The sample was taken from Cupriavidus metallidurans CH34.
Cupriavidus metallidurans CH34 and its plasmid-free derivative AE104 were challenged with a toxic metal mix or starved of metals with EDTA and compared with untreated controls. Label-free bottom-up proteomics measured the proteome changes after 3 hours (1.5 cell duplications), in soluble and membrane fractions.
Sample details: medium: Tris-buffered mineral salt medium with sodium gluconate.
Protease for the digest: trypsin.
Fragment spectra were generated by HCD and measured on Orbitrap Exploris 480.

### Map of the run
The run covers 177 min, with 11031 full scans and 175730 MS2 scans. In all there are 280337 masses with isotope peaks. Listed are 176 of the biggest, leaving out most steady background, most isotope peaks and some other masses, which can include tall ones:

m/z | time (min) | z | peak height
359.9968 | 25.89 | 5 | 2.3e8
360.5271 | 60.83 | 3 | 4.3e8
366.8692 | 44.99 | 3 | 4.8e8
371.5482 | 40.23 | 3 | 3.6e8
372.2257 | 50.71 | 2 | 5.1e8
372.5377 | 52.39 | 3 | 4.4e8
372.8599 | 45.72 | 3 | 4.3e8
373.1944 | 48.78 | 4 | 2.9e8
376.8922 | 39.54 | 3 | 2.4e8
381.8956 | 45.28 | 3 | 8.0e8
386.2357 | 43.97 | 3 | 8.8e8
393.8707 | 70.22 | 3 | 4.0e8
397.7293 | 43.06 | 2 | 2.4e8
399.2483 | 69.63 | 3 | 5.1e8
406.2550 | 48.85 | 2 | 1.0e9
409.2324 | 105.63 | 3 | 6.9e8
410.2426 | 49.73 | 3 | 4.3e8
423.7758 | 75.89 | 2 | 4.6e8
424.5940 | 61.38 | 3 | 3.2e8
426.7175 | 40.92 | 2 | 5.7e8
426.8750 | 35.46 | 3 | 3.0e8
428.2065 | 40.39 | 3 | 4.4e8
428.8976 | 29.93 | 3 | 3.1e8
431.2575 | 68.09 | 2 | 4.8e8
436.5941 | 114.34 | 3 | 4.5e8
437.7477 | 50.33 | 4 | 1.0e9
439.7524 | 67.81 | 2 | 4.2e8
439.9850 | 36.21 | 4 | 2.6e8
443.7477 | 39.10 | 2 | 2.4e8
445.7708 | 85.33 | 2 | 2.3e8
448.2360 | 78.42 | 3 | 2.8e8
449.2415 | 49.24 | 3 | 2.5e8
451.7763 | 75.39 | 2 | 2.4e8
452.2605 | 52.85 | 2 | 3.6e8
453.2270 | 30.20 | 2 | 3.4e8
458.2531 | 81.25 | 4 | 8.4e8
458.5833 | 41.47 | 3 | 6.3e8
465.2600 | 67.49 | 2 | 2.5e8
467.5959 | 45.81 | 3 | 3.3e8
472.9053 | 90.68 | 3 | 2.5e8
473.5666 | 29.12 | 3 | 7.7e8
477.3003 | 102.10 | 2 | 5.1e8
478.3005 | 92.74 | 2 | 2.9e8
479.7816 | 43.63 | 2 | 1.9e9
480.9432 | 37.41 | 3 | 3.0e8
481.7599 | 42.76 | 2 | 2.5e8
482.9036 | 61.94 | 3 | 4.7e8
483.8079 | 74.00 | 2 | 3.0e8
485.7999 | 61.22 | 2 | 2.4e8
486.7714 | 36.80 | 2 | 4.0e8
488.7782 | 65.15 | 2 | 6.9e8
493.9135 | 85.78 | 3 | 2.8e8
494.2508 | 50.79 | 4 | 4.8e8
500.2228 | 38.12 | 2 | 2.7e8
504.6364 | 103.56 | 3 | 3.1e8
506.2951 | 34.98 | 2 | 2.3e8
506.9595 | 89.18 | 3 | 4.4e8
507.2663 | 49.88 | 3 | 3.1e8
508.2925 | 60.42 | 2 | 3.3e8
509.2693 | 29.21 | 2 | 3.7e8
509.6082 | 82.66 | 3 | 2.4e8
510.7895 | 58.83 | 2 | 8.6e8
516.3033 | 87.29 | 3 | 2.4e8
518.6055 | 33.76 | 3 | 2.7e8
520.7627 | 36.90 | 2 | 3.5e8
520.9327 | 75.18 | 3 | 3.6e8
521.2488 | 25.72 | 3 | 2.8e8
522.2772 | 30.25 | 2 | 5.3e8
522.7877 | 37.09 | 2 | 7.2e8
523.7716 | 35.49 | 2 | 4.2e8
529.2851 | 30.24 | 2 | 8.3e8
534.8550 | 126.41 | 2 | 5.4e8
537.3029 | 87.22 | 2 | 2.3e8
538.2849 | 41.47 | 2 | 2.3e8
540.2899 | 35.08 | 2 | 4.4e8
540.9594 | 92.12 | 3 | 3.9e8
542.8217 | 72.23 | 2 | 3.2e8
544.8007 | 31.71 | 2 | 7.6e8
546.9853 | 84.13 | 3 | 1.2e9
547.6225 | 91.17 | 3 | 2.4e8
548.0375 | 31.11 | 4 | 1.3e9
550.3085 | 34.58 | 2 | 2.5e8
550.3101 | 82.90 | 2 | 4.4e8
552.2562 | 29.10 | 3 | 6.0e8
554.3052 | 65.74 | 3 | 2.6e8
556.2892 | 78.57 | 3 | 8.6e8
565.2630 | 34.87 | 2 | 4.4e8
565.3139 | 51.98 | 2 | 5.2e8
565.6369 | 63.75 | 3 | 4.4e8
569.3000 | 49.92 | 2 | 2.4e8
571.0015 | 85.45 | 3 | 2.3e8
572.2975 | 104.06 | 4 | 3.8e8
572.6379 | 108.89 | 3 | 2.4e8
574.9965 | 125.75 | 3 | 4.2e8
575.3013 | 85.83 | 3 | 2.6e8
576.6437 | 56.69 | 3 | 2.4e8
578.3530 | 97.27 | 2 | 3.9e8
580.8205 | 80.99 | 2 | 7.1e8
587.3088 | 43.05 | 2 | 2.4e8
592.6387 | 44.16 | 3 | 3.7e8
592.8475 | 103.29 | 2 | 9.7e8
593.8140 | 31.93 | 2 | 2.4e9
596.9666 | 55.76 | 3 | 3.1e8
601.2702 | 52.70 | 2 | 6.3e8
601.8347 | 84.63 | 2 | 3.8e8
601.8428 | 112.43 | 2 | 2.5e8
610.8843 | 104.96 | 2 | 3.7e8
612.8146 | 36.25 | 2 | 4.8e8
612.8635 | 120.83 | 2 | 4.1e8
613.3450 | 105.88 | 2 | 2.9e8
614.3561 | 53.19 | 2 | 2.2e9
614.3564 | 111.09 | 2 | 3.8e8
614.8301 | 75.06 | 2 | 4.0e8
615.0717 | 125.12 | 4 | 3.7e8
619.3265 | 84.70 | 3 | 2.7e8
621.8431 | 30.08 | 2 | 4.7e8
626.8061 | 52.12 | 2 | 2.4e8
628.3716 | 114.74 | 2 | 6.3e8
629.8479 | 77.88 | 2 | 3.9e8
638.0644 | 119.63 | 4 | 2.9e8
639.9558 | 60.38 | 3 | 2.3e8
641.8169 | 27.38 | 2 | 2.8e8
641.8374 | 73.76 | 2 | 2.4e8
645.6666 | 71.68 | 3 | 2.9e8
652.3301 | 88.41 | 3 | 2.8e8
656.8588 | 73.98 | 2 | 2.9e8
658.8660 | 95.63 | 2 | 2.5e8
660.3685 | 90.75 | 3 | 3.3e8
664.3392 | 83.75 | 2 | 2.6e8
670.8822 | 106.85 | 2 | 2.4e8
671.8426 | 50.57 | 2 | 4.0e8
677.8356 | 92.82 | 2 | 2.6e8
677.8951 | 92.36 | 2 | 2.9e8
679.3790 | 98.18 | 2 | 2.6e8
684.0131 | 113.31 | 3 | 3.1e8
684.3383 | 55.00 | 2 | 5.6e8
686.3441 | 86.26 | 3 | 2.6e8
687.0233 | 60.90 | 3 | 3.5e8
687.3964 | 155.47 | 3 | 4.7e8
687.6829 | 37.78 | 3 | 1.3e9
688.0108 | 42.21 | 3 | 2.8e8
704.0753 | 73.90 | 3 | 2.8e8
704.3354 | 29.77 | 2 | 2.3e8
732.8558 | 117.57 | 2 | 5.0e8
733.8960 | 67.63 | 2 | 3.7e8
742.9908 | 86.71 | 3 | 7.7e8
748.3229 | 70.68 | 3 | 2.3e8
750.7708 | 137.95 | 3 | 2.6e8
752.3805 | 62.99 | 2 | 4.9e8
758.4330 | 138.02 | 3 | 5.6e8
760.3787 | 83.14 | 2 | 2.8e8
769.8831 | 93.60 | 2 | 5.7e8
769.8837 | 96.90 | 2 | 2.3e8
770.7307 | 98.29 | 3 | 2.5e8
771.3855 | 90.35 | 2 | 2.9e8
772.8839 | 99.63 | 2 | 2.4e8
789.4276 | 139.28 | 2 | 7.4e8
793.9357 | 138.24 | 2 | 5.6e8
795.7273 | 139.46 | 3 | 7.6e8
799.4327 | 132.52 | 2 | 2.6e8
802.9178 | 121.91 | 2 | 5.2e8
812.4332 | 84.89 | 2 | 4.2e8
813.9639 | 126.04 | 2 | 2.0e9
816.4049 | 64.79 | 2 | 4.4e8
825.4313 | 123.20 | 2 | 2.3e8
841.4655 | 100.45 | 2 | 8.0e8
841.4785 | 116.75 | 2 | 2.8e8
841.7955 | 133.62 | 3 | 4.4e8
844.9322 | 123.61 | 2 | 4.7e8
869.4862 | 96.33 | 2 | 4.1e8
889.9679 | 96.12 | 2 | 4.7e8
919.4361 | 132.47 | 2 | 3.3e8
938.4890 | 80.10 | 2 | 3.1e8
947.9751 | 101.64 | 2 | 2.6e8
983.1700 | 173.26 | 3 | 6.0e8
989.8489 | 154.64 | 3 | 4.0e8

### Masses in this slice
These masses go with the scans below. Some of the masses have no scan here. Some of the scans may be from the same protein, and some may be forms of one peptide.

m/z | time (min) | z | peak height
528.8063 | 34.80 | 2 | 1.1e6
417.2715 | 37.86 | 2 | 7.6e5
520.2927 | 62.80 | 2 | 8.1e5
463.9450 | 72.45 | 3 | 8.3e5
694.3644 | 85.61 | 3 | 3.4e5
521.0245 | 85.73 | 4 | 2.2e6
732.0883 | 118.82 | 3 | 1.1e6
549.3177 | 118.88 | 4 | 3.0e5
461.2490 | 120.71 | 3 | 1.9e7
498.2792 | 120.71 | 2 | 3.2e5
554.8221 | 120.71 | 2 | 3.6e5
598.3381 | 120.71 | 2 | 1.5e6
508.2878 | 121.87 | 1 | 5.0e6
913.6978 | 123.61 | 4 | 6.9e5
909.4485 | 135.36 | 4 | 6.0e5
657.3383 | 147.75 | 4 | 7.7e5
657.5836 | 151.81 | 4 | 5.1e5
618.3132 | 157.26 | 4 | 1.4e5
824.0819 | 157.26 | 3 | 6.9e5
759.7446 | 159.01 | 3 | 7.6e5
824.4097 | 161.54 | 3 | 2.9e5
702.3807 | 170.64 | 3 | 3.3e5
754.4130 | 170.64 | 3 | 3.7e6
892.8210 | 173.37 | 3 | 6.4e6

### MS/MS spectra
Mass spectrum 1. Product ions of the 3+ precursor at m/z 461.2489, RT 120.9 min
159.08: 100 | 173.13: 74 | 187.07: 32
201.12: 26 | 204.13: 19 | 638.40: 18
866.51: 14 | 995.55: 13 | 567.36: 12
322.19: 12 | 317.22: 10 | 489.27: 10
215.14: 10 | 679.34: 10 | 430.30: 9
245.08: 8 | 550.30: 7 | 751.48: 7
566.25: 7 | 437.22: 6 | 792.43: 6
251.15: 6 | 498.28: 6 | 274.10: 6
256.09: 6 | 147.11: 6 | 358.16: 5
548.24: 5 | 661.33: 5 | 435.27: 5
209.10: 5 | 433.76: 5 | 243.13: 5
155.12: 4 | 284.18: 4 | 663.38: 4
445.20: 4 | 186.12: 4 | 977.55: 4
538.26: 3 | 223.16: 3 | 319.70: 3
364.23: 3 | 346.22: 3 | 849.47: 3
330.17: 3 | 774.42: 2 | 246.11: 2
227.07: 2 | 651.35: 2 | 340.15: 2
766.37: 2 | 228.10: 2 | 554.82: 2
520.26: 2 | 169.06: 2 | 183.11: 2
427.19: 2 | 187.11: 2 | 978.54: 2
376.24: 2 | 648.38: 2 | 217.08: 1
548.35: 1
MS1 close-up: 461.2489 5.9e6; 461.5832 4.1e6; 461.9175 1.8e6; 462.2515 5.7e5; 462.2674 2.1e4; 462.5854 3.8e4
Top candidate: DASLEDIAHLLGK
Certainty: secure, 99%
Other contenders: none close
Protein: RNA polymerase sigma factor RpoS (rpoS, Q1LLI2)
Marked peaks:
159.08 → a2
173.13 → internal-SL-CO
187.07 → b2
201.12 → internal-SL
204.13 → y2
638.40 → y6
866.51 → y8
995.55 → y9
567.36 → y5
322.19 → internal-IAH
317.22 → y3
489.27 → y9-H2O^2
215.14 → internal-LE-CO
430.30 → y4
245.08 → internal-ED
751.48 → y7
437.22 → internal-DIAH
251.15 → internal-HL
498.28 → y9^2
274.10 → b3
256.09 → b3-H2O
147.11 → y1
358.16 → internal-LED
435.27 → internal-IAHL
209.10 → internal-AH
433.76 → y8^2
243.13 → internal-LE
284.18 → y5^2
445.20 → internal-SLED
186.12 → y2-H2O
977.55 → y9-H2O
223.16 → internal-HL-CO
319.70 → y6^2
364.23 → internal-HLL
330.17 → internal-SLE
246.11 → a3
227.07 → internal-ED-H2O
340.15 → internal-LED-H2O
554.82 → y10^2
169.06 → b2-H2O
183.11 → internal-SL-H2O
187.11 → y2-NH3
376.24 → y7^2
217.08 → internal-ED-CO

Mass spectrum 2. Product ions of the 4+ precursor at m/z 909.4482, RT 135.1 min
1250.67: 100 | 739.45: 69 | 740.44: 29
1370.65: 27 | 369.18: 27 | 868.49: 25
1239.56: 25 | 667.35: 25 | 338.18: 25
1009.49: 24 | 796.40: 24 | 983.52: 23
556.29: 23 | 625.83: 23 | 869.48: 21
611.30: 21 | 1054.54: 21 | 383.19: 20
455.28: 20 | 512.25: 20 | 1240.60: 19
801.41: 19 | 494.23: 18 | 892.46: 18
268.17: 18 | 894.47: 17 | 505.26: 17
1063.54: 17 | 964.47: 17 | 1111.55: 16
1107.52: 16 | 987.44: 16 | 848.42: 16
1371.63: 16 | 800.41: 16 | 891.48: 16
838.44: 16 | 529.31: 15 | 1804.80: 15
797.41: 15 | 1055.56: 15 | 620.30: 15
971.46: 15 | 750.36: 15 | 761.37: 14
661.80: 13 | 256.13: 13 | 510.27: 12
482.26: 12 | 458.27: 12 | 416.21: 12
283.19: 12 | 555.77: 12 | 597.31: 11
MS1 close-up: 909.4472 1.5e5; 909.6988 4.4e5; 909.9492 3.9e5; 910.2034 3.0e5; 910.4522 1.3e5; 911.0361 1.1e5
Top candidate: AGVARPDGGIDTEMFGDDPAAELVPVADEPIAPVSR
Certainty: probable, 90%
Other contenders: none close
Protein: RNA polymerase sigma factor RpoS (rpoS, Q1LLI2)
Marked peaks:
1250.67 → y12
739.45 → y7
1370.65 → b14
369.18 → internal-PAAE
868.49 → y8
667.35 → b7
1009.49 → b11
983.52 → y9
625.83 → y12^2
611.30 → b13-H2O^2
1054.54 → y10
383.19 → internal-PVAD
455.28 → b5
268.17 → internal-PVA
894.47 → b10
505.26 → b11^2
529.31 → y5
1804.80 → b18
620.30 → b13^2
750.36 → b15-H2O^2
482.26 → internal-PAAEL
458.27 → y4
555.77 → b12^2

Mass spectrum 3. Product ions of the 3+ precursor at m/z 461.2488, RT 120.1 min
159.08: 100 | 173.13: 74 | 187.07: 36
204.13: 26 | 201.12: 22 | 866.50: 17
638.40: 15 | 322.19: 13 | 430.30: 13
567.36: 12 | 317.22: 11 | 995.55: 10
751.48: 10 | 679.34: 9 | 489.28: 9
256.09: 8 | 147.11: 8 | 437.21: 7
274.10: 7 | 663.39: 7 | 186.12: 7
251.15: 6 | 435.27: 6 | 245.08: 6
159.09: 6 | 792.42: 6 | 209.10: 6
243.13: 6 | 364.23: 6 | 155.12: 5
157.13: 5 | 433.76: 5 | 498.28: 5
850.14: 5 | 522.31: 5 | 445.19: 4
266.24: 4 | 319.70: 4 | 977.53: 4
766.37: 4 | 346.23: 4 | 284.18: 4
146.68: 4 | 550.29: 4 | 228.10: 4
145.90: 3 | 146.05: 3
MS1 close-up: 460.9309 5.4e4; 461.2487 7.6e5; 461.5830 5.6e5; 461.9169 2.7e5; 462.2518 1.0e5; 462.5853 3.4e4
Same precursor as scan 1. Shared peaks include scan 1's y5^2, y6, y6^2, y7, y8, y8^2, y9 and y9^2.
Top candidate: DASLEDIAHLLGK
Certainty: secure, 99%
Other contenders: none close
Protein: RNA polymerase sigma factor RpoS (rpoS, Q1LLI2)
Marked peaks:
159.08 → a2
173.13 → internal-SL-CO
187.07 → b2
204.13 → y2
201.12 → internal-SL
866.50 → y8
638.40 → y6
322.19 → internal-IAH
430.30 → y4
567.36 → y5
317.22 → y3
995.55 → y9
751.48 → y7
489.28 → y9-H2O^2
256.09 → b3-H2O
147.11 → y1
437.21 → internal-DIAH
274.10 → b3
186.12 → y2-H2O
251.15 → internal-HL
245.08 → internal-ED
209.10 → internal-AH
243.13 → internal-LE
364.23 → internal-HLL
433.76 → y8^2
498.28 → y9^2
445.19 → internal-SLED
319.70 → y6^2
284.18 → y5^2

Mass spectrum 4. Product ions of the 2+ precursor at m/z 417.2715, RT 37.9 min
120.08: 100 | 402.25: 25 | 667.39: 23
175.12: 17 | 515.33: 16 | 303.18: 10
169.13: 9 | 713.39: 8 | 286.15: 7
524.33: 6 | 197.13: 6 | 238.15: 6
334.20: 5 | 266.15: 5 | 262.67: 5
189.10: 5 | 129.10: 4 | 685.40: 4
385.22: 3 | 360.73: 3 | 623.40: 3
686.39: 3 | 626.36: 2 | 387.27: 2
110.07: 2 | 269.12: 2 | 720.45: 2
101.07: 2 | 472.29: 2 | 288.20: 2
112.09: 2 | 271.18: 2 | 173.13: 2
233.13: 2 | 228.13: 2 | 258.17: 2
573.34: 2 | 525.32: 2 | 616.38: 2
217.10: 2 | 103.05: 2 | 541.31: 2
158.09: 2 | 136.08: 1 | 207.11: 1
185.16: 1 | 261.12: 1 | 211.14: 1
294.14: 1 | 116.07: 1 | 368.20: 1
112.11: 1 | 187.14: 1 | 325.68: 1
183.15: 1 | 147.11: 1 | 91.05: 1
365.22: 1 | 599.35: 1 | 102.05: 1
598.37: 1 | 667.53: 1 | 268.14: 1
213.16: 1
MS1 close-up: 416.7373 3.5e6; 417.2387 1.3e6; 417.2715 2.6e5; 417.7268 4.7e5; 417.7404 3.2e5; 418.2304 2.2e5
Top candidate: LPVHVIR
Certainty: probable, 90%
Other contenders: none close
Protein: RNA polymerase sigma factor RpoS (rpoS, Q1LLI2)
Marked peaks:
175.12 → y1
524.33 → y4
262.67 → y4^2
360.73 → y6^2
623.40 → y5
387.27 → y3
110.07 → Imm-H
720.45 → y6
288.20 → y2
112.09 → Imm-R-NH3
271.18 → y2-NH3
158.09 → y1-NH3
211.14 → b2
183.15 → a2

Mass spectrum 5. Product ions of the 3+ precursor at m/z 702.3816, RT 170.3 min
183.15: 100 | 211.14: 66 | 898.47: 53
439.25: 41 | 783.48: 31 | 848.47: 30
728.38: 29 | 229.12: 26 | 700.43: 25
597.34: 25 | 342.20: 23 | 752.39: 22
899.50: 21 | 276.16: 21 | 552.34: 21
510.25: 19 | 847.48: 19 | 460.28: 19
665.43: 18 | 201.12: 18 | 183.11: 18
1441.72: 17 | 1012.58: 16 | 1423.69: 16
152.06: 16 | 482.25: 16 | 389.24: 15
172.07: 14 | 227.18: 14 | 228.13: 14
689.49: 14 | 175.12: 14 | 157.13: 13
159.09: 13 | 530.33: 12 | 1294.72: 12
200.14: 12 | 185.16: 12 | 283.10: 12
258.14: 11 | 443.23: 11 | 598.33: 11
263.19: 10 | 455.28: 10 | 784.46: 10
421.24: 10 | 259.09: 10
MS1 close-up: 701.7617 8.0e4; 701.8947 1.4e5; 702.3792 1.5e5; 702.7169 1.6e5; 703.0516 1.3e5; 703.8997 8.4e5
Top candidate: PLLDLIEEGNLGLMHAIEK
Certainty: secure, 99%
Other contenders: none close
Protein: RNA polymerase sigma factor RpoS (rpoS, Q1LLI2)
Marked peaks:
183.15 → a2
211.14 → b2
898.47 → y8
439.25 → b4
728.38 → y6
229.12 → internal-LD
597.34 → y5
342.20 → internal-LLD
276.16 → y2
552.34 → b5
460.28 → y4
665.43 → b6
201.12 → internal-LD-CO
1423.69 → y13-NH3
389.24 → y3
172.07 → internal-GN
227.18 → internal-LL
228.13 → internal-NL
200.14 → internal-NL-CO
258.14 → y2-H2O
421.24 → y7^2
259.09 → internal-EE

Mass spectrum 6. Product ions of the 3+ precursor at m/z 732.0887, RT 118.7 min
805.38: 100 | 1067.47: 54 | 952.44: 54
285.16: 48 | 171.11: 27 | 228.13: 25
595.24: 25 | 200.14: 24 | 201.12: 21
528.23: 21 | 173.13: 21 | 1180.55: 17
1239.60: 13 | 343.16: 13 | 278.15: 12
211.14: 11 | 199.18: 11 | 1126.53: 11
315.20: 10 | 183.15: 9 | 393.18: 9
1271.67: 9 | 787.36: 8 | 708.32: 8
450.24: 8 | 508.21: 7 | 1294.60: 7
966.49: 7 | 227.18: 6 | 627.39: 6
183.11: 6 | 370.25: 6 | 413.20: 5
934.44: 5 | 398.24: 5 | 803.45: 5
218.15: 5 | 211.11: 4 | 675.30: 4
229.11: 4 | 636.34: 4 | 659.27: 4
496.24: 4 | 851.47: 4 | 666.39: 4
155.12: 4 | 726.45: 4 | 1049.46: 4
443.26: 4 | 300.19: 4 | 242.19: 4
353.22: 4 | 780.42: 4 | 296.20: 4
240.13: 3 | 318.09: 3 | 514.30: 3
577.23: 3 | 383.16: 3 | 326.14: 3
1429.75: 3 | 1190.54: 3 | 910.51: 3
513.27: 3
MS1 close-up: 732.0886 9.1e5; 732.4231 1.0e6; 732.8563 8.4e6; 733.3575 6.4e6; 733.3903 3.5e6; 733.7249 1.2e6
Top candidate: ISIKPLLSAPEELHFSTLAK
Certainty: probable, 90%
Other contenders: none close
Protein: RNA polymerase sigma factor RpoS (rpoS, Q1LLI2)
Marked peaks:
200.14 → y2-H2O
201.12 → b2
173.13 → a2
1271.67 → y11
183.11 → b2-H2O
803.45 → y7
218.15 → y2
636.34 → y11^2
666.39 → y6
296.20 → b3-H2O
1429.75 → y13
Further peaks fit a co-eluting peptide: GLNLDFPLSDDMK [z=2] - b2 171.11, y2 278.15, b3 285.16, y3 393.18, y4 508.21, b5 513.27, y5 595.24, y7 805.38, y8 952.44, y9 1067.47, y11 1294.60

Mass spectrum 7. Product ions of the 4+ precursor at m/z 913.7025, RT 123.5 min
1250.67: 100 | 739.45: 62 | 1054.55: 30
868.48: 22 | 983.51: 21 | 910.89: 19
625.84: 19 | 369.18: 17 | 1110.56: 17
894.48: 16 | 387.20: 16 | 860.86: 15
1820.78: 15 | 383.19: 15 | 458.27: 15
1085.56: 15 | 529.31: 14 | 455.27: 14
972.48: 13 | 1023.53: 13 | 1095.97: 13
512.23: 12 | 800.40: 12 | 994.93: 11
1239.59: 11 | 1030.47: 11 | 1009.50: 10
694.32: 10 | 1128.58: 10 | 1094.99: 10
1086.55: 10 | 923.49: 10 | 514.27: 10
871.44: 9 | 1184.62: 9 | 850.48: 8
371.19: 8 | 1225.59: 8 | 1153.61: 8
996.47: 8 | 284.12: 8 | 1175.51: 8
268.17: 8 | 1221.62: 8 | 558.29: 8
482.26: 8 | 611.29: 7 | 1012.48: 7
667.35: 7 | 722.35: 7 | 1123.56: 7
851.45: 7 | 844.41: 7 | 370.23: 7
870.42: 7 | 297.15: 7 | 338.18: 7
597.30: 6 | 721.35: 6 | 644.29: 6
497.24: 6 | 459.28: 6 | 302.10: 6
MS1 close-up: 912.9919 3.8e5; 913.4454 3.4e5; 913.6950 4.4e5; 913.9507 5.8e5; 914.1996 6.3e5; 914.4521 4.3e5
Top candidate: AGVARPDGGIDTEM(ox)FGDDPAAELVPVADEPIAPVSR selected as M+1
Certainty: probable, 90%
Other contenders: none close
Protein: RNA polymerase sigma factor RpoS (rpoS, Q1LLI2)
Marked peaks:
1250.67 → y12
739.45 → y7
1054.55 → y10
868.48 → y8
983.51 → y9
910.89 → b18^2
625.84 → y12^2
369.18 → internal-PAAE
1110.56 → b12
894.48 → b10
1820.78 → b18
383.19 → internal-PVAD
458.27 → y4
529.31 → y5
455.27 → b5
994.93 → b20^2
1239.59 → b13
1030.47 → b21^2
1009.50 → b11
1094.99 → b22^2
850.48 → y8-H2O
1153.61 → y11
284.12 → internal-DPA
268.17 → internal-PVA
482.26 → internal-PAAEL
611.29 → b13-H2O^2
667.35 → b7
851.45 → y8-NH3
370.23 → y7^2

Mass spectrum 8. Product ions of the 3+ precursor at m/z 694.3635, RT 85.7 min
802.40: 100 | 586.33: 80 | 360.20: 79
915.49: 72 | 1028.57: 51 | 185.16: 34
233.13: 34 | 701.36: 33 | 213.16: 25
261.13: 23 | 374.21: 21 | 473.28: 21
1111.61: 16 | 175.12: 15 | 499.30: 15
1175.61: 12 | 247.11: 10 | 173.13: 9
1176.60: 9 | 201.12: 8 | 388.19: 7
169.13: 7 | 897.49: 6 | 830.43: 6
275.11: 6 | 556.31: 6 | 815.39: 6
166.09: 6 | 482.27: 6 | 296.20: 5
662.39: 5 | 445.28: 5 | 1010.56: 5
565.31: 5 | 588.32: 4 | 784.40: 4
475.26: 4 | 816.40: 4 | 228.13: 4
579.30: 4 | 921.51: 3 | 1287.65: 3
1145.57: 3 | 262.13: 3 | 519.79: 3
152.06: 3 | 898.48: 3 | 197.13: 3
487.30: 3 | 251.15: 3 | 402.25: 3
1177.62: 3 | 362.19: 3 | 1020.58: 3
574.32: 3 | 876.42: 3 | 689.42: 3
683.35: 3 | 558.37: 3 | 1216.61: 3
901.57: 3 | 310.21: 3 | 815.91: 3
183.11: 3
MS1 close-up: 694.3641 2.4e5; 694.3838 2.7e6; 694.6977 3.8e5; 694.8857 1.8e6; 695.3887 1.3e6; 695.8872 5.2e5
Top candidate: TVLHTELAADTVQHYLNR
Certainty: probable, 90%
Other contenders: none close
Protein: RNA polymerase sigma factor RpoS (rpoS, Q1LLI2)
Marked peaks:
175.12 → y1
173.13 → a2
201.12 → b2
830.43 → y6
296.20 → b3-H2O
565.31 → y4
816.40 → y14^2 isotope
1287.65 → y11
1145.57 → y9
402.25 → y3
1216.61 → y10
815.91 → y14^2
183.11 → b2-H2O
Further peaks fit a co-eluting peptide: LVM(ox)LLTDSPNIR [z=2] - b2 213.16, b3 360.20, b4 473.28, y4 499.30, y5 586.33, y6 701.36, y7 802.40, y8 915.49, y9 1028.57, y10 1175.61

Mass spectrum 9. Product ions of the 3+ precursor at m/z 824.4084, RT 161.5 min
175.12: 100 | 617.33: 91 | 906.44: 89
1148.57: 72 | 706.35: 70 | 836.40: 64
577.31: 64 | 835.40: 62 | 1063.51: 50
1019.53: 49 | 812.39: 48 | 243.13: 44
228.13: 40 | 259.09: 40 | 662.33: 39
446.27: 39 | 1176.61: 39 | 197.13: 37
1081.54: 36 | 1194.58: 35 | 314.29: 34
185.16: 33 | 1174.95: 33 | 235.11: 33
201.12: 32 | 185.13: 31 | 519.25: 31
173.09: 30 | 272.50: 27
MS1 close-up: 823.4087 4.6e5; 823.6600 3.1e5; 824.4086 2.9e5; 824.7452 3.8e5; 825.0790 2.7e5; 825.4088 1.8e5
Top candidate: FGLN(deam)HIEPATLEELAEEMGLTR
Certainty: favoured, 80%
Other contenders: none close
Protein: RNA polymerase sigma factor RpoS (rpoS, Q1LLI2), if the peptide is right
Marked peaks:
175.12 → y1
906.44 → y8
1148.57 → y10
706.35 → y6
577.31 → y5
835.40 → y7
1019.53 → y9
812.39 → b7
243.13 → internal-IE
259.09 → internal-EE
662.33 → b12^2
446.27 → y4
1176.61 → b11-H2O
1081.54 → b10
185.13 → internal-LA
173.09 → internal-AT

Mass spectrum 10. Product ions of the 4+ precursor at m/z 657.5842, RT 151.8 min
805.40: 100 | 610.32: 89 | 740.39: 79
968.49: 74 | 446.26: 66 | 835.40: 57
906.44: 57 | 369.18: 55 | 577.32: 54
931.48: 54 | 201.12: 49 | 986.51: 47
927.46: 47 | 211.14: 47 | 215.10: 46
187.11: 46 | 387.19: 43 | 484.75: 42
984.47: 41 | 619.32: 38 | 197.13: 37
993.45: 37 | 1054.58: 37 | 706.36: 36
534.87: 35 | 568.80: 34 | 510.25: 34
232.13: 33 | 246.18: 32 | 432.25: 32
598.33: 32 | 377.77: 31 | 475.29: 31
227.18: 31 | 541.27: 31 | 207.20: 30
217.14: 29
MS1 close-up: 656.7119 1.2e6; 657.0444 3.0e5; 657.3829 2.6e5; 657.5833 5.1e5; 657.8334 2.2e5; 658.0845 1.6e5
Top candidate: RFGLN(deam)HIEPATLEELAEEMGLTR
Certainty: favoured, 75%
Other contenders: none close
Protein: RNA polymerase sigma factor RpoS (rpoS, Q1LLI2), if the peptide is right
Marked peaks:
610.32 → b11-H2O^2
740.39 → b13^2
968.49 → b8
446.26 → y4
835.40 → y7
906.44 → y8
577.32 → y5
484.75 → b8^2
619.32 → b11^2
706.36 → y6
568.80 → b10^2

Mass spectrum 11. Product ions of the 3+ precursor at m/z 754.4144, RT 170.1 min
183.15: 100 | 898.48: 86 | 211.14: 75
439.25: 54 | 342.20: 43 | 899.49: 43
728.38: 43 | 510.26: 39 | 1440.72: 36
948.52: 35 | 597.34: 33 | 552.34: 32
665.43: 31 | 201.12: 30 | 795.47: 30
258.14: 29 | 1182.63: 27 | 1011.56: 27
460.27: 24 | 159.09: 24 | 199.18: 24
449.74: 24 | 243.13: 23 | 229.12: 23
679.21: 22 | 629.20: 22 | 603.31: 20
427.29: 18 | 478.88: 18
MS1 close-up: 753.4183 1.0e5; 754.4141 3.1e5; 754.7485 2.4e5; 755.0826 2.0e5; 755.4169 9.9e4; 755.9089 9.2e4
Relative to scan 5, the neutral mass is about 156.10 Da heavier. The two peak together, so the shorter may have broken off the longer in the ion source. Shared peaks include scan 5's y4, y5, y6 and y8.
Top candidate: GVPLLDLIEEGNLGLMHAIEK
Certainty: probable, 90%
Other contenders: none close
Protein: RNA polymerase sigma factor RpoS (rpoS, Q1LLI2)
Marked peaks:
898.48 → y8
439.25 → internal-PLLD
342.20 → internal-LLD
728.38 → y6
1440.72 → y13
597.34 → y5
552.34 → internal-PLLDL
665.43 → internal-PLLDLI
258.14 → y2-H2O
1182.63 → y11
1011.56 → y9
460.27 → y4
449.74 → y8^2

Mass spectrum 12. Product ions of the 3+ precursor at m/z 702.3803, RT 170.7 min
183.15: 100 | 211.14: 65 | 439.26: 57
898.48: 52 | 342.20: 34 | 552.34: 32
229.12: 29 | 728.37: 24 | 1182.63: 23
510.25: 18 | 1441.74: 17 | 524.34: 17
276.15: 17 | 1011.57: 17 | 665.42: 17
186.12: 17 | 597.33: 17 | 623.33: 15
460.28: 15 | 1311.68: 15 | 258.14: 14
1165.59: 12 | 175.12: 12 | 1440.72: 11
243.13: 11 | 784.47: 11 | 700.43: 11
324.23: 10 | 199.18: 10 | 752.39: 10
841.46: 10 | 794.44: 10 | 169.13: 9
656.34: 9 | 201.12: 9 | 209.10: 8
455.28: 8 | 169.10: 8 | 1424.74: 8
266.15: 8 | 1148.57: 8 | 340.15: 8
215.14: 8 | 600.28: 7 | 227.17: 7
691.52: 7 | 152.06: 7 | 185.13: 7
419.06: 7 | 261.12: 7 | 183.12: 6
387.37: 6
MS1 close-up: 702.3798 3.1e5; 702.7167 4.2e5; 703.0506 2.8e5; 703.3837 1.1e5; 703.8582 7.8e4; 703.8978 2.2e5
The same precursor as scan 5 and at about the same time. Shared peaks include scan 5's b4, b5, b6, y2, y4, y5, y6 and y8.
Top candidate: PLLDLIEEGNLGLMHAIEK
Certainty: secure, 99%
Other contenders: none close
Protein: RNA polymerase sigma factor RpoS (rpoS, Q1LLI2)
Marked peaks:
183.15 → a2
211.14 → b2
439.26 → b4
898.48 → y8
342.20 → internal-LLD
552.34 → b5
229.12 → internal-LD
728.37 → y6
1182.63 → y11
524.34 → a5
276.15 → y2
1011.57 → y9
665.42 → b6
597.33 → y5
460.28 → y4
1311.68 → y12
258.14 → y2-H2O
1165.59 → y11-NH3
1440.72 → y13
243.13 → internal-IE
324.23 → b3
841.46 → y7
656.34 → y12^2
201.12 → internal-LD-CO
209.10 → internal-HA
455.28 → internal-LLDL
215.14 → internal-IE-CO
185.13 → internal-AI

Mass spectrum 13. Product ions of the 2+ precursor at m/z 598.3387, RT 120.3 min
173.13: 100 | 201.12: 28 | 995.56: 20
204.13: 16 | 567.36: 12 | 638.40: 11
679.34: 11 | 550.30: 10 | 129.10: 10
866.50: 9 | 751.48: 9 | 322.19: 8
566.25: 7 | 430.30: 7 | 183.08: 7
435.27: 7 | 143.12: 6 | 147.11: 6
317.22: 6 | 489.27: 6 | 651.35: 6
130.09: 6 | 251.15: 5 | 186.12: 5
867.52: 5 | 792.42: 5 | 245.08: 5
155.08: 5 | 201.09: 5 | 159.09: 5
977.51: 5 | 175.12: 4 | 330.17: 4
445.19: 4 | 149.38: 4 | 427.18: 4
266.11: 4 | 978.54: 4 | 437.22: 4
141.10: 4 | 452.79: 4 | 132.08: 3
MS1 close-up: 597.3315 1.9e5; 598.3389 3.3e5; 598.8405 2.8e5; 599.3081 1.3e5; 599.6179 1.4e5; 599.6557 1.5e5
Against scan 3, this peptide measures about 186.06 Da lighter. The two peak together, so the shorter may have broken off the longer in the ion source. Shared peaks include that scan's y2, y3, y4, y5, y6, y7, y8 and y9.
Top candidate: SLEDIAHLLGK
Certainty: secure, 99%
Other contenders: none close
Protein: RNA polymerase sigma factor RpoS (rpoS, Q1LLI2)
Marked peaks:
173.13 → a2
201.12 → b2
995.56 → y9
204.13 → y2
567.36 → y5
638.40 → y6
129.10 → y1-H2O
866.50 → y8
751.48 → y7
322.19 → internal-IAH
430.30 → y4
435.27 → internal-IAHL
147.11 → y1
317.22 → y3
489.27 → y9-H2O^2
130.09 → y1-NH3
251.15 → internal-HL
186.12 → y2-H2O
245.08 → internal-ED
330.17 → b3
445.19 → b4
427.18 → b4-H2O
978.54 → y9-NH3
437.22 → internal-DIAH

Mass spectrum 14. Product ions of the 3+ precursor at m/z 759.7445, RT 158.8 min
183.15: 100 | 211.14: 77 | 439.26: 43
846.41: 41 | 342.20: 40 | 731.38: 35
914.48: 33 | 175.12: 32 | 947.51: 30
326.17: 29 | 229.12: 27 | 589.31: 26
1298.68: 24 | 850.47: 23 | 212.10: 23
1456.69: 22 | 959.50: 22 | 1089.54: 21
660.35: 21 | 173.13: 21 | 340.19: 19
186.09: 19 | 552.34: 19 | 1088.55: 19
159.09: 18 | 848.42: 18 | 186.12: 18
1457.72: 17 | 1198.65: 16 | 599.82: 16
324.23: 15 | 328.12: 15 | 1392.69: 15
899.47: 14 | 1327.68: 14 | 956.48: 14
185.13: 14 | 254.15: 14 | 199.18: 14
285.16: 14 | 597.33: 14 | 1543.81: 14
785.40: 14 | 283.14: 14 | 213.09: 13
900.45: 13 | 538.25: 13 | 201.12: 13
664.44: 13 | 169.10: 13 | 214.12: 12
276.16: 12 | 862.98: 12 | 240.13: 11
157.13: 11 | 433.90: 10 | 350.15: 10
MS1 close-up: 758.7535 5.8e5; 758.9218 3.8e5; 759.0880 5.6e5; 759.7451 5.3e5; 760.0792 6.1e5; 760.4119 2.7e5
Relative to scan 11, the neutral mass is about 15.99 Da heavier. The peaks in common include that scan's y5. Shifted by that mass: that scan's y8 to 914.48, y13 to 1456.69.
Top candidate: GVPLLDLIEEGNLGLM(ox)HAIEK
Certainty: probable, 90%
Other contenders: none close
Protein: RNA polymerase sigma factor RpoS (rpoS, Q1LLI2)
Marked peaks:
914.48 → y8
1456.69 → y13
599.82 → y11^2
899.47 → y16^2
1327.68 → y12
254.15 → b3
597.33 → y5
785.40 → y14^2
276.16 → y2

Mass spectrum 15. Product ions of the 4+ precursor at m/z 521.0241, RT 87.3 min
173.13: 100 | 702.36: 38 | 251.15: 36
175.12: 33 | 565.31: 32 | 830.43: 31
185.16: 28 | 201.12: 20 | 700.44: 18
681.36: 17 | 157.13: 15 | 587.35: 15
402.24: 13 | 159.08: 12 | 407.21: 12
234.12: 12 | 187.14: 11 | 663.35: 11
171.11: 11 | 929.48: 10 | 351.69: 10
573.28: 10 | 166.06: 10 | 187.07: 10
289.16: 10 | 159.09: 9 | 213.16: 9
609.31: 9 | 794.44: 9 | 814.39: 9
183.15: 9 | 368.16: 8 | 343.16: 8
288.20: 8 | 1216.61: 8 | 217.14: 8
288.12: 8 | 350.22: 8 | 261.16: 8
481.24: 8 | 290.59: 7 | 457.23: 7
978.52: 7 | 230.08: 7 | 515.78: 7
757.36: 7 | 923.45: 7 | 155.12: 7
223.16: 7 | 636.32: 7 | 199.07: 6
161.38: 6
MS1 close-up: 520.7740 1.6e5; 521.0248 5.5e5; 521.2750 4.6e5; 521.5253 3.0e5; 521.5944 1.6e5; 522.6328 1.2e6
Same neutral mass as scan 8, at another charge, but 2 min later. Recurring here: that scan's b2, y1, y3, y4, y6 and y10.
Top candidate: TVLHTELAADTVQHYLNR
Certainty: secure, 99%
Other contenders: none close
Protein: RNA polymerase sigma factor RpoS (rpoS, Q1LLI2)
Marked peaks:
173.13 → a2
702.36 → y5
251.15 → internal-LH
175.12 → y1
565.31 → y4
830.43 → y6
185.16 → internal-VL-CO
201.12 → b2
681.36 → b6
402.24 → y3
159.08 → internal-AD-CO
407.21 → y6-NH3^2
663.35 → b6-H2O
929.48 → y7
351.69 → y5^2
573.28 → y9^2
187.07 → internal-AD
289.16 → y2
213.16 → internal-VL
794.44 → b7
368.16 → internal-HTE
1216.61 → y10
217.14 → b4-H2O^2
288.12 → internal-ADT
350.22 → internal-VLH
515.78 → y8^2
223.16 → internal-LH-CO
636.32 → b17^3

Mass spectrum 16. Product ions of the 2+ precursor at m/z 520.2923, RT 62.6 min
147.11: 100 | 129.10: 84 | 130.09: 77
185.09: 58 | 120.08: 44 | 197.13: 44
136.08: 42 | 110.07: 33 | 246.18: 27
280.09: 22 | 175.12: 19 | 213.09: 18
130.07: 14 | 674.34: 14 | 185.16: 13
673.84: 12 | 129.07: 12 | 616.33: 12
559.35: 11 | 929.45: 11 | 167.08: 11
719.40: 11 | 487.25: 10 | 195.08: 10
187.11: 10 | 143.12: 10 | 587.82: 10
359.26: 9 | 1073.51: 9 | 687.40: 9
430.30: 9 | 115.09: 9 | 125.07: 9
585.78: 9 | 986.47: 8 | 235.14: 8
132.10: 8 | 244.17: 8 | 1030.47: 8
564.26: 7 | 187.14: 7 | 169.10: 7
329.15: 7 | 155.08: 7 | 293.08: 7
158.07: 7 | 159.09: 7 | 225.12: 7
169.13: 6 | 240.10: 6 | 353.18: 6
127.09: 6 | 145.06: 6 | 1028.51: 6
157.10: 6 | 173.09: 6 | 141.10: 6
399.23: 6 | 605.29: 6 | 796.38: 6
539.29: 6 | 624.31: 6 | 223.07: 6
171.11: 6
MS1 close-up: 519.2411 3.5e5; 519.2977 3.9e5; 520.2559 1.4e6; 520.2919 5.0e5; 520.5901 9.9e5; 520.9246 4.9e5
Top candidate: (pyro)-QIQQEALVK
Certainty: secure, 99%
Other contenders: none close
Protein: RNA polymerase sigma factor RpoS (rpoS, Q1LLI2)
Marked peaks:
147.11 → y1
129.10 → y1-H2O
130.09 → y1-NH3
197.13 → a2
246.18 → y2
559.35 → y5
359.26 → y3
687.40 → y6
430.30 → y4
329.15 → internal-QEA
225.12 → b2
353.18 → b3
399.23 → y7-H2O^2

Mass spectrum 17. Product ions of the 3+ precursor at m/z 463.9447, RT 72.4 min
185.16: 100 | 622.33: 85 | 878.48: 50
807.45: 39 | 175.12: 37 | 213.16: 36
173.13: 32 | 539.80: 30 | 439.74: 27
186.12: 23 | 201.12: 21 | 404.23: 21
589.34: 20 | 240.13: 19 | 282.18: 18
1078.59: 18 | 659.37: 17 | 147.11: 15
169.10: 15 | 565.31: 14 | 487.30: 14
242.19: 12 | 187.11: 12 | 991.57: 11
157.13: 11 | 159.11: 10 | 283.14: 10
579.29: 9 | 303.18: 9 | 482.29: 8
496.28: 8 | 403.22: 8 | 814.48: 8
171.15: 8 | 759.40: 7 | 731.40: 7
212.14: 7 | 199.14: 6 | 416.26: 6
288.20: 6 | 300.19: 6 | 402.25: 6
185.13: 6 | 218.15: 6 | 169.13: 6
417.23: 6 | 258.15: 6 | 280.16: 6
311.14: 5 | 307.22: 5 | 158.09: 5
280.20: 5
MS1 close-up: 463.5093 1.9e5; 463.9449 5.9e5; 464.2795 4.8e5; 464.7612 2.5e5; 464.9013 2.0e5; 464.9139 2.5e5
Top candidate: LVVSIAK(cam)GYLNR
Certainty: probable, 90%
Other contenders: none close
Protein: RNA polymerase sigma factor RpoS (rpoS, Q1LLI2)
Marked peaks:
185.16 → a2
622.33 → y5
878.48 → y7
807.45 → y6
175.12 → y1
213.16 → b2
173.13 → internal-SI-CO
539.80 → y9^2
439.74 → y7^2
201.12 → internal-SI
404.23 → y6^2
589.34 → y10^2
282.18 → internal-VSI-H2O
1078.59 → y9
169.10 → internal-VS-H2O
565.31 → y4
187.11 → internal-VS
991.57 → y8
157.13 → internal-IA-CO
159.11 → internal-VS-CO
496.28 → y8^2
171.15 → internal-VV-CO
199.14 → internal-VV
300.19 → internal-VSI
402.25 → y3
185.13 → internal-IA
158.09 → y1-NH3

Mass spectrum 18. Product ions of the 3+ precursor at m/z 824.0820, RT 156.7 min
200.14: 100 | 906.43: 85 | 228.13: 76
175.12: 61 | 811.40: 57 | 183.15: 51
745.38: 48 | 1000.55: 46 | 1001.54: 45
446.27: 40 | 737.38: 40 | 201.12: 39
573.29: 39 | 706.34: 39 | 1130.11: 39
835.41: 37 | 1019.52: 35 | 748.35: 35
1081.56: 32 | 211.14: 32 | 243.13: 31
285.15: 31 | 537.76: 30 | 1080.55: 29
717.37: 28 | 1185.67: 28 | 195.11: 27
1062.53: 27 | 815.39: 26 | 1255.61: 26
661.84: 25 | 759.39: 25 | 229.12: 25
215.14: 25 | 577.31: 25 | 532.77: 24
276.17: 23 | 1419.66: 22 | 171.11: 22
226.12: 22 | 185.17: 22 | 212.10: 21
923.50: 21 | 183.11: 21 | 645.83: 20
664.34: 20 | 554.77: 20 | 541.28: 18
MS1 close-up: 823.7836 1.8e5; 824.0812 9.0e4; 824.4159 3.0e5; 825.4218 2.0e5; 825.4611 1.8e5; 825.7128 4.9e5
Top candidate: FGLNHIEPATLEELAEEMGLTR
Certainty: secure, 99%
Other contenders: none close
Protein: RNA polymerase sigma factor RpoS (rpoS, Q1LLI2)
Marked peaks:
906.43 → y8
175.12 → y1
811.40 → b7
446.27 → y4
737.38 → y13-H2O^2
706.34 → y6
835.41 → y7
1019.52 → y9
1081.56 → b10 isotope
285.15 → internal-GLN
1080.55 → b10
717.37 → b13-H2O^2
1062.53 → b10-H2O
661.84 → b12^2
577.31 → y5
276.17 → y2

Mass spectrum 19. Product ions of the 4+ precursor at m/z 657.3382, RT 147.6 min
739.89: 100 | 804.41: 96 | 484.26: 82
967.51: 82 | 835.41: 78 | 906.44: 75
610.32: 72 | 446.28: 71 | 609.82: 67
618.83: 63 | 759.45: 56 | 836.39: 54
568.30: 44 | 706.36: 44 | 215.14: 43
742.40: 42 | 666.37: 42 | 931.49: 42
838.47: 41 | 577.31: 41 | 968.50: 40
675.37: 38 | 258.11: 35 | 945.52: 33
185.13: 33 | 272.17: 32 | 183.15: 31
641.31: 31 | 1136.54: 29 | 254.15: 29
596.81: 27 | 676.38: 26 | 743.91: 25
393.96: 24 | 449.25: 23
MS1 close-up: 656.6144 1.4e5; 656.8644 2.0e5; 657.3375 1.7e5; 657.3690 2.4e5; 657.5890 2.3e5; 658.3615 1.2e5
Compared with scan 18, the neutral mass is about 156.10 Da heavier. Recurring here: that scan's y4, y5, y6, y7 and y8. Shifted by that mass, divided by the ion's charge: scan 18's b7 to 967.51 (b8 here), b12^2 to 739.89 (b13^2 here).
Top candidate: RFGLNHIEPATLEELAEEMGLTR
Certainty: secure, 99%
Other contenders: none close
Protein: RNA polymerase sigma factor RpoS (rpoS, Q1LLI2)
Marked peaks:
739.89 → b13^2
804.41 → b14^2
484.26 → b8^2
967.51 → b8
835.41 → y7
906.44 → y8
610.32 → b11-NH3^2
446.28 → y4
609.82 → b11-H2O^2
618.83 → b11^2
568.30 → b10^2
706.36 → y6
215.14 → internal-TL
666.37 → b12-H2O^2
838.47 → b7
577.31 → y5
675.37 → b12^2
185.13 → internal-LA
641.31 → internal-PATLEE

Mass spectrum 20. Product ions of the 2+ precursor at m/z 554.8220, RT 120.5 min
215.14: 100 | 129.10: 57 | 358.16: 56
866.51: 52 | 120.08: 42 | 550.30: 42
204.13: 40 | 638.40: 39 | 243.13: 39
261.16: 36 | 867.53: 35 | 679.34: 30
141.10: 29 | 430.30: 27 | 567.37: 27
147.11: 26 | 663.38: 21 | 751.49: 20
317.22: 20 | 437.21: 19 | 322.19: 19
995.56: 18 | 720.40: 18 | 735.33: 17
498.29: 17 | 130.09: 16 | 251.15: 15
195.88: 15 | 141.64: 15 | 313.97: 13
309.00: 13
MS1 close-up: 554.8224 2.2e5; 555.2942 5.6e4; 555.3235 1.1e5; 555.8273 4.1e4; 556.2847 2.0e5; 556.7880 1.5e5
Compared with scan 13, this peptide measures about 87.03 Da lighter. The two peak together, so the shorter may have broken off the longer in the ion source. The peaks in common include scan 13's y2, y3, y4, y5, y6, y7, y8 and y9. Moved by the same mass: scan 13's b3 to 243.13 (b2 here), b4 to 358.16 (b3 here).
Top candidate: LEDIAHLLGK
Certainty: secure, 99%
Other contenders: none close
Protein: RNA polymerase sigma factor RpoS (rpoS, Q1LLI2)
Marked peaks:
215.14 → a2
129.10 → y1-H2O
358.16 → b3
866.51 → y8
204.13 → y2
638.40 → y6
243.13 → b2
679.34 → b6
430.30 → y4
567.37 → y5
147.11 → y1
751.49 → y7
317.22 → y3
437.21 → internal-DIAH
322.19 → internal-IAH
995.56 → y9
498.29 → y9^2
130.09 → y1-NH3
251.15 → internal-HL

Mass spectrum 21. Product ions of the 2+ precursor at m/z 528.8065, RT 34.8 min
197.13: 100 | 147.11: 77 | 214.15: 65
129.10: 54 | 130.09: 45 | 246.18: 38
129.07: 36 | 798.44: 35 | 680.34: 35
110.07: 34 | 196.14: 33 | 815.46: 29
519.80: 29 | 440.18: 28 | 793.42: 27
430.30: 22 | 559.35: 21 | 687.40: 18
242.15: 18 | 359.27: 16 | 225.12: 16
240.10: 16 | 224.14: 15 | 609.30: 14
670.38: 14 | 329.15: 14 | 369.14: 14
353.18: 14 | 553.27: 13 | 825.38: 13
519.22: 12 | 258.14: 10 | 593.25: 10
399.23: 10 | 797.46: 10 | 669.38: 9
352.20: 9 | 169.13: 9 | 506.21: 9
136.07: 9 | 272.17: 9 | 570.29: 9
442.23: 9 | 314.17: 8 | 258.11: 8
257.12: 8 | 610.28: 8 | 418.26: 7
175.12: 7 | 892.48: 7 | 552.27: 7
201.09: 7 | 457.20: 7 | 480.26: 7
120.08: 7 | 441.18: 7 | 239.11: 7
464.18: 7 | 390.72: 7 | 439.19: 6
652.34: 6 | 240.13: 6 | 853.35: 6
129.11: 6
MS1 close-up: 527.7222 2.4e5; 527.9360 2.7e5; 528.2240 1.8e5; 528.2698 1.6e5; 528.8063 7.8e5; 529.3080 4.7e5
Against scan 16, this peptide measures about 17.03 Da heavier. Shared peaks include that scan's y1, y2, y3, y4, y5 and y6. Moved by the same mass: scan 16's b2 to 242.15.
Top candidate: QIQQEALVK
Certainty: secure, 99%
Other contenders: none close
Protein: RNA polymerase sigma factor RpoS (rpoS, Q1LLI2)
Marked peaks:
147.11 → y1
214.15 → a2
129.10 → y1-H2O
130.09 → y1-NH3
246.18 → y2
798.44 → y7-NH3
680.34 → b6-H2O
815.46 → y7
519.80 → p-H2O^2
793.42 → b7-H2O
430.30 → y4
559.35 → y5
687.40 → y6
242.15 → b2
359.27 → y3
225.12 → b2-NH3
240.10 → internal-QE-H2O
224.14 → b2-H2O
609.30 → b5-H2O
670.38 → y6-NH3
329.15 → internal-QEA
353.18 → b3-NH3
399.23 → y7-H2O^2
797.46 → y7-H2O
352.20 → b3-H2O
442.23 → internal-QEAL
314.17 → internal-EAL
258.11 → internal-QE
257.12 → internal-QQ
610.28 → b5-NH3
201.09 → internal-EA
457.20 → internal-QQEA
480.26 → b4-H2O

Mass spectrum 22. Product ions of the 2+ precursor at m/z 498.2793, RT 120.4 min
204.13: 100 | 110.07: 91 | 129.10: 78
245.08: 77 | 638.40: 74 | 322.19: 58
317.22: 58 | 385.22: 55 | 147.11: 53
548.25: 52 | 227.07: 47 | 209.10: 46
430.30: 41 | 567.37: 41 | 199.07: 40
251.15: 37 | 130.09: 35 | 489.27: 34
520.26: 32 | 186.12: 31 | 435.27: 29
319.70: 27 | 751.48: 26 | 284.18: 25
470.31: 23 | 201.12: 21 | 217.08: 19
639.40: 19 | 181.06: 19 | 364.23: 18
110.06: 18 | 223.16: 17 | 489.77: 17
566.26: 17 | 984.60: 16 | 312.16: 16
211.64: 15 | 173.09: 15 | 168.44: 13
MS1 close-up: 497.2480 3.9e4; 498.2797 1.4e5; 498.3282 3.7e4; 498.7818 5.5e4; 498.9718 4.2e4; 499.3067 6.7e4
Relative to scan 20, this peptide measures about 113.09 Da lighter. The two peak together, so the shorter may have broken off the longer in the ion source. Shared peaks include scan 20's y1, y2, y3, y4, y5, y6 and y7. Moved by the same mass: that scan's b3 to 245.08 (b2 here), b6 to 566.26 (b5 here).
Top candidate: EDIAHLLGK
Certainty: secure, 99%
Other contenders: none close
Protein: RNA polymerase sigma factor RpoS (rpoS, Q1LLI2)
Marked peaks:
204.13 → y2
110.07 → Imm-H
129.10 → y1-H2O
245.08 → b2
638.40 → y6
322.19 → internal-IAH
317.22 → y3
147.11 → y1
548.25 → b5-H2O
227.07 → b2-H2O
209.10 → internal-AH
430.30 → y4
567.37 → y5
251.15 → internal-HL
130.09 → y1-NH3
489.27 → p-H2O^2
186.12 → y2-H2O
435.27 → internal-IAHL
319.70 → y6^2
751.48 → y7
284.18 → y5^2
217.08 → a2
364.23 → internal-HLL
223.16 → internal-HL-CO
489.77 → p-NH3^2
566.26 → b5

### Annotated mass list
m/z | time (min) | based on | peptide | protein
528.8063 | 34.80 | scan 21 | QIQQEALVK | rpoS
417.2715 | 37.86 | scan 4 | LPVHVIR | rpoS
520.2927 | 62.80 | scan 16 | (pyro)-QIQQEALVK | rpoS
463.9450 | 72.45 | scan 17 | LVVSIAK(cam)GYLNR | rpoS
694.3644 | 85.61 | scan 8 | TVLHTELAADTVQHYLNR | rpoS
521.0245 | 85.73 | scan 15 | TVLHTELAADTVQHYLNR | rpoS
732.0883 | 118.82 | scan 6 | ISIKPLLSAPEELHFSTLAK | rpoS
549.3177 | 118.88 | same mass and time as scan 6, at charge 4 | ISIKPLLSAPEELHFSTLAK | rpoS
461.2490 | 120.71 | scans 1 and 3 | DASLEDIAHLLGK | rpoS
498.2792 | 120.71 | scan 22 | EDIAHLLGK | rpoS
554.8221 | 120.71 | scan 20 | LEDIAHLLGK | rpoS
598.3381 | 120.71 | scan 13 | SLEDIAHLLGK | rpoS
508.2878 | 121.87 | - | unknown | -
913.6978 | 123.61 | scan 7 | AGVARPDGGIDTEM(ox)FGDDPAAELVPVADEPIAPVSR selected as M+1 | rpoS
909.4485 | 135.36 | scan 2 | AGVARPDGGIDTEMFGDDPAAELVPVADEPIAPVSR | rpoS
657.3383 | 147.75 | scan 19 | RFGLNHIEPATLEELAEEMGLTR | rpoS
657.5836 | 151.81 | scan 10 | RFGLN(deam)HIEPATLEELAEEMGLTR (uncertain) | rpoS, if the peptide is right
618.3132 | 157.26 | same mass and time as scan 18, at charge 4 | FGLNHIEPATLEELAEEMGLTR | rpoS
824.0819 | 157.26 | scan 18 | FGLNHIEPATLEELAEEMGLTR | rpoS
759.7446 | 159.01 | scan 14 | GVPLLDLIEEGNLGLM(ox)HAIEK | rpoS
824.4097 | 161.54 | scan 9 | FGLN(deam)HIEPATLEELAEEMGLTR (uncertain) | rpoS, if the peptide is right
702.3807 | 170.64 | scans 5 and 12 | PLLDLIEEGNLGLMHAIEK | rpoS
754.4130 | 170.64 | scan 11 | GVPLLDLIEEGNLGLMHAIEK | rpoS
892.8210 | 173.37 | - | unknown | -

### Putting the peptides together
- Scans 1, 2, 3, 4, 5, 6, 7, 8, 11, 12, 13, 14, 15, 16, 17, 18, 19, 20, 21 and 22: 14 peptides of RNA polymerase sigma factor RpoS (rpoS, Q1LLI2). These scans cover residues 25-60, 103-140, 157-189, 223-229, 250-262, 335-357 and 362-370 of its 386 residues. Scans 9 and 10 may belong here too.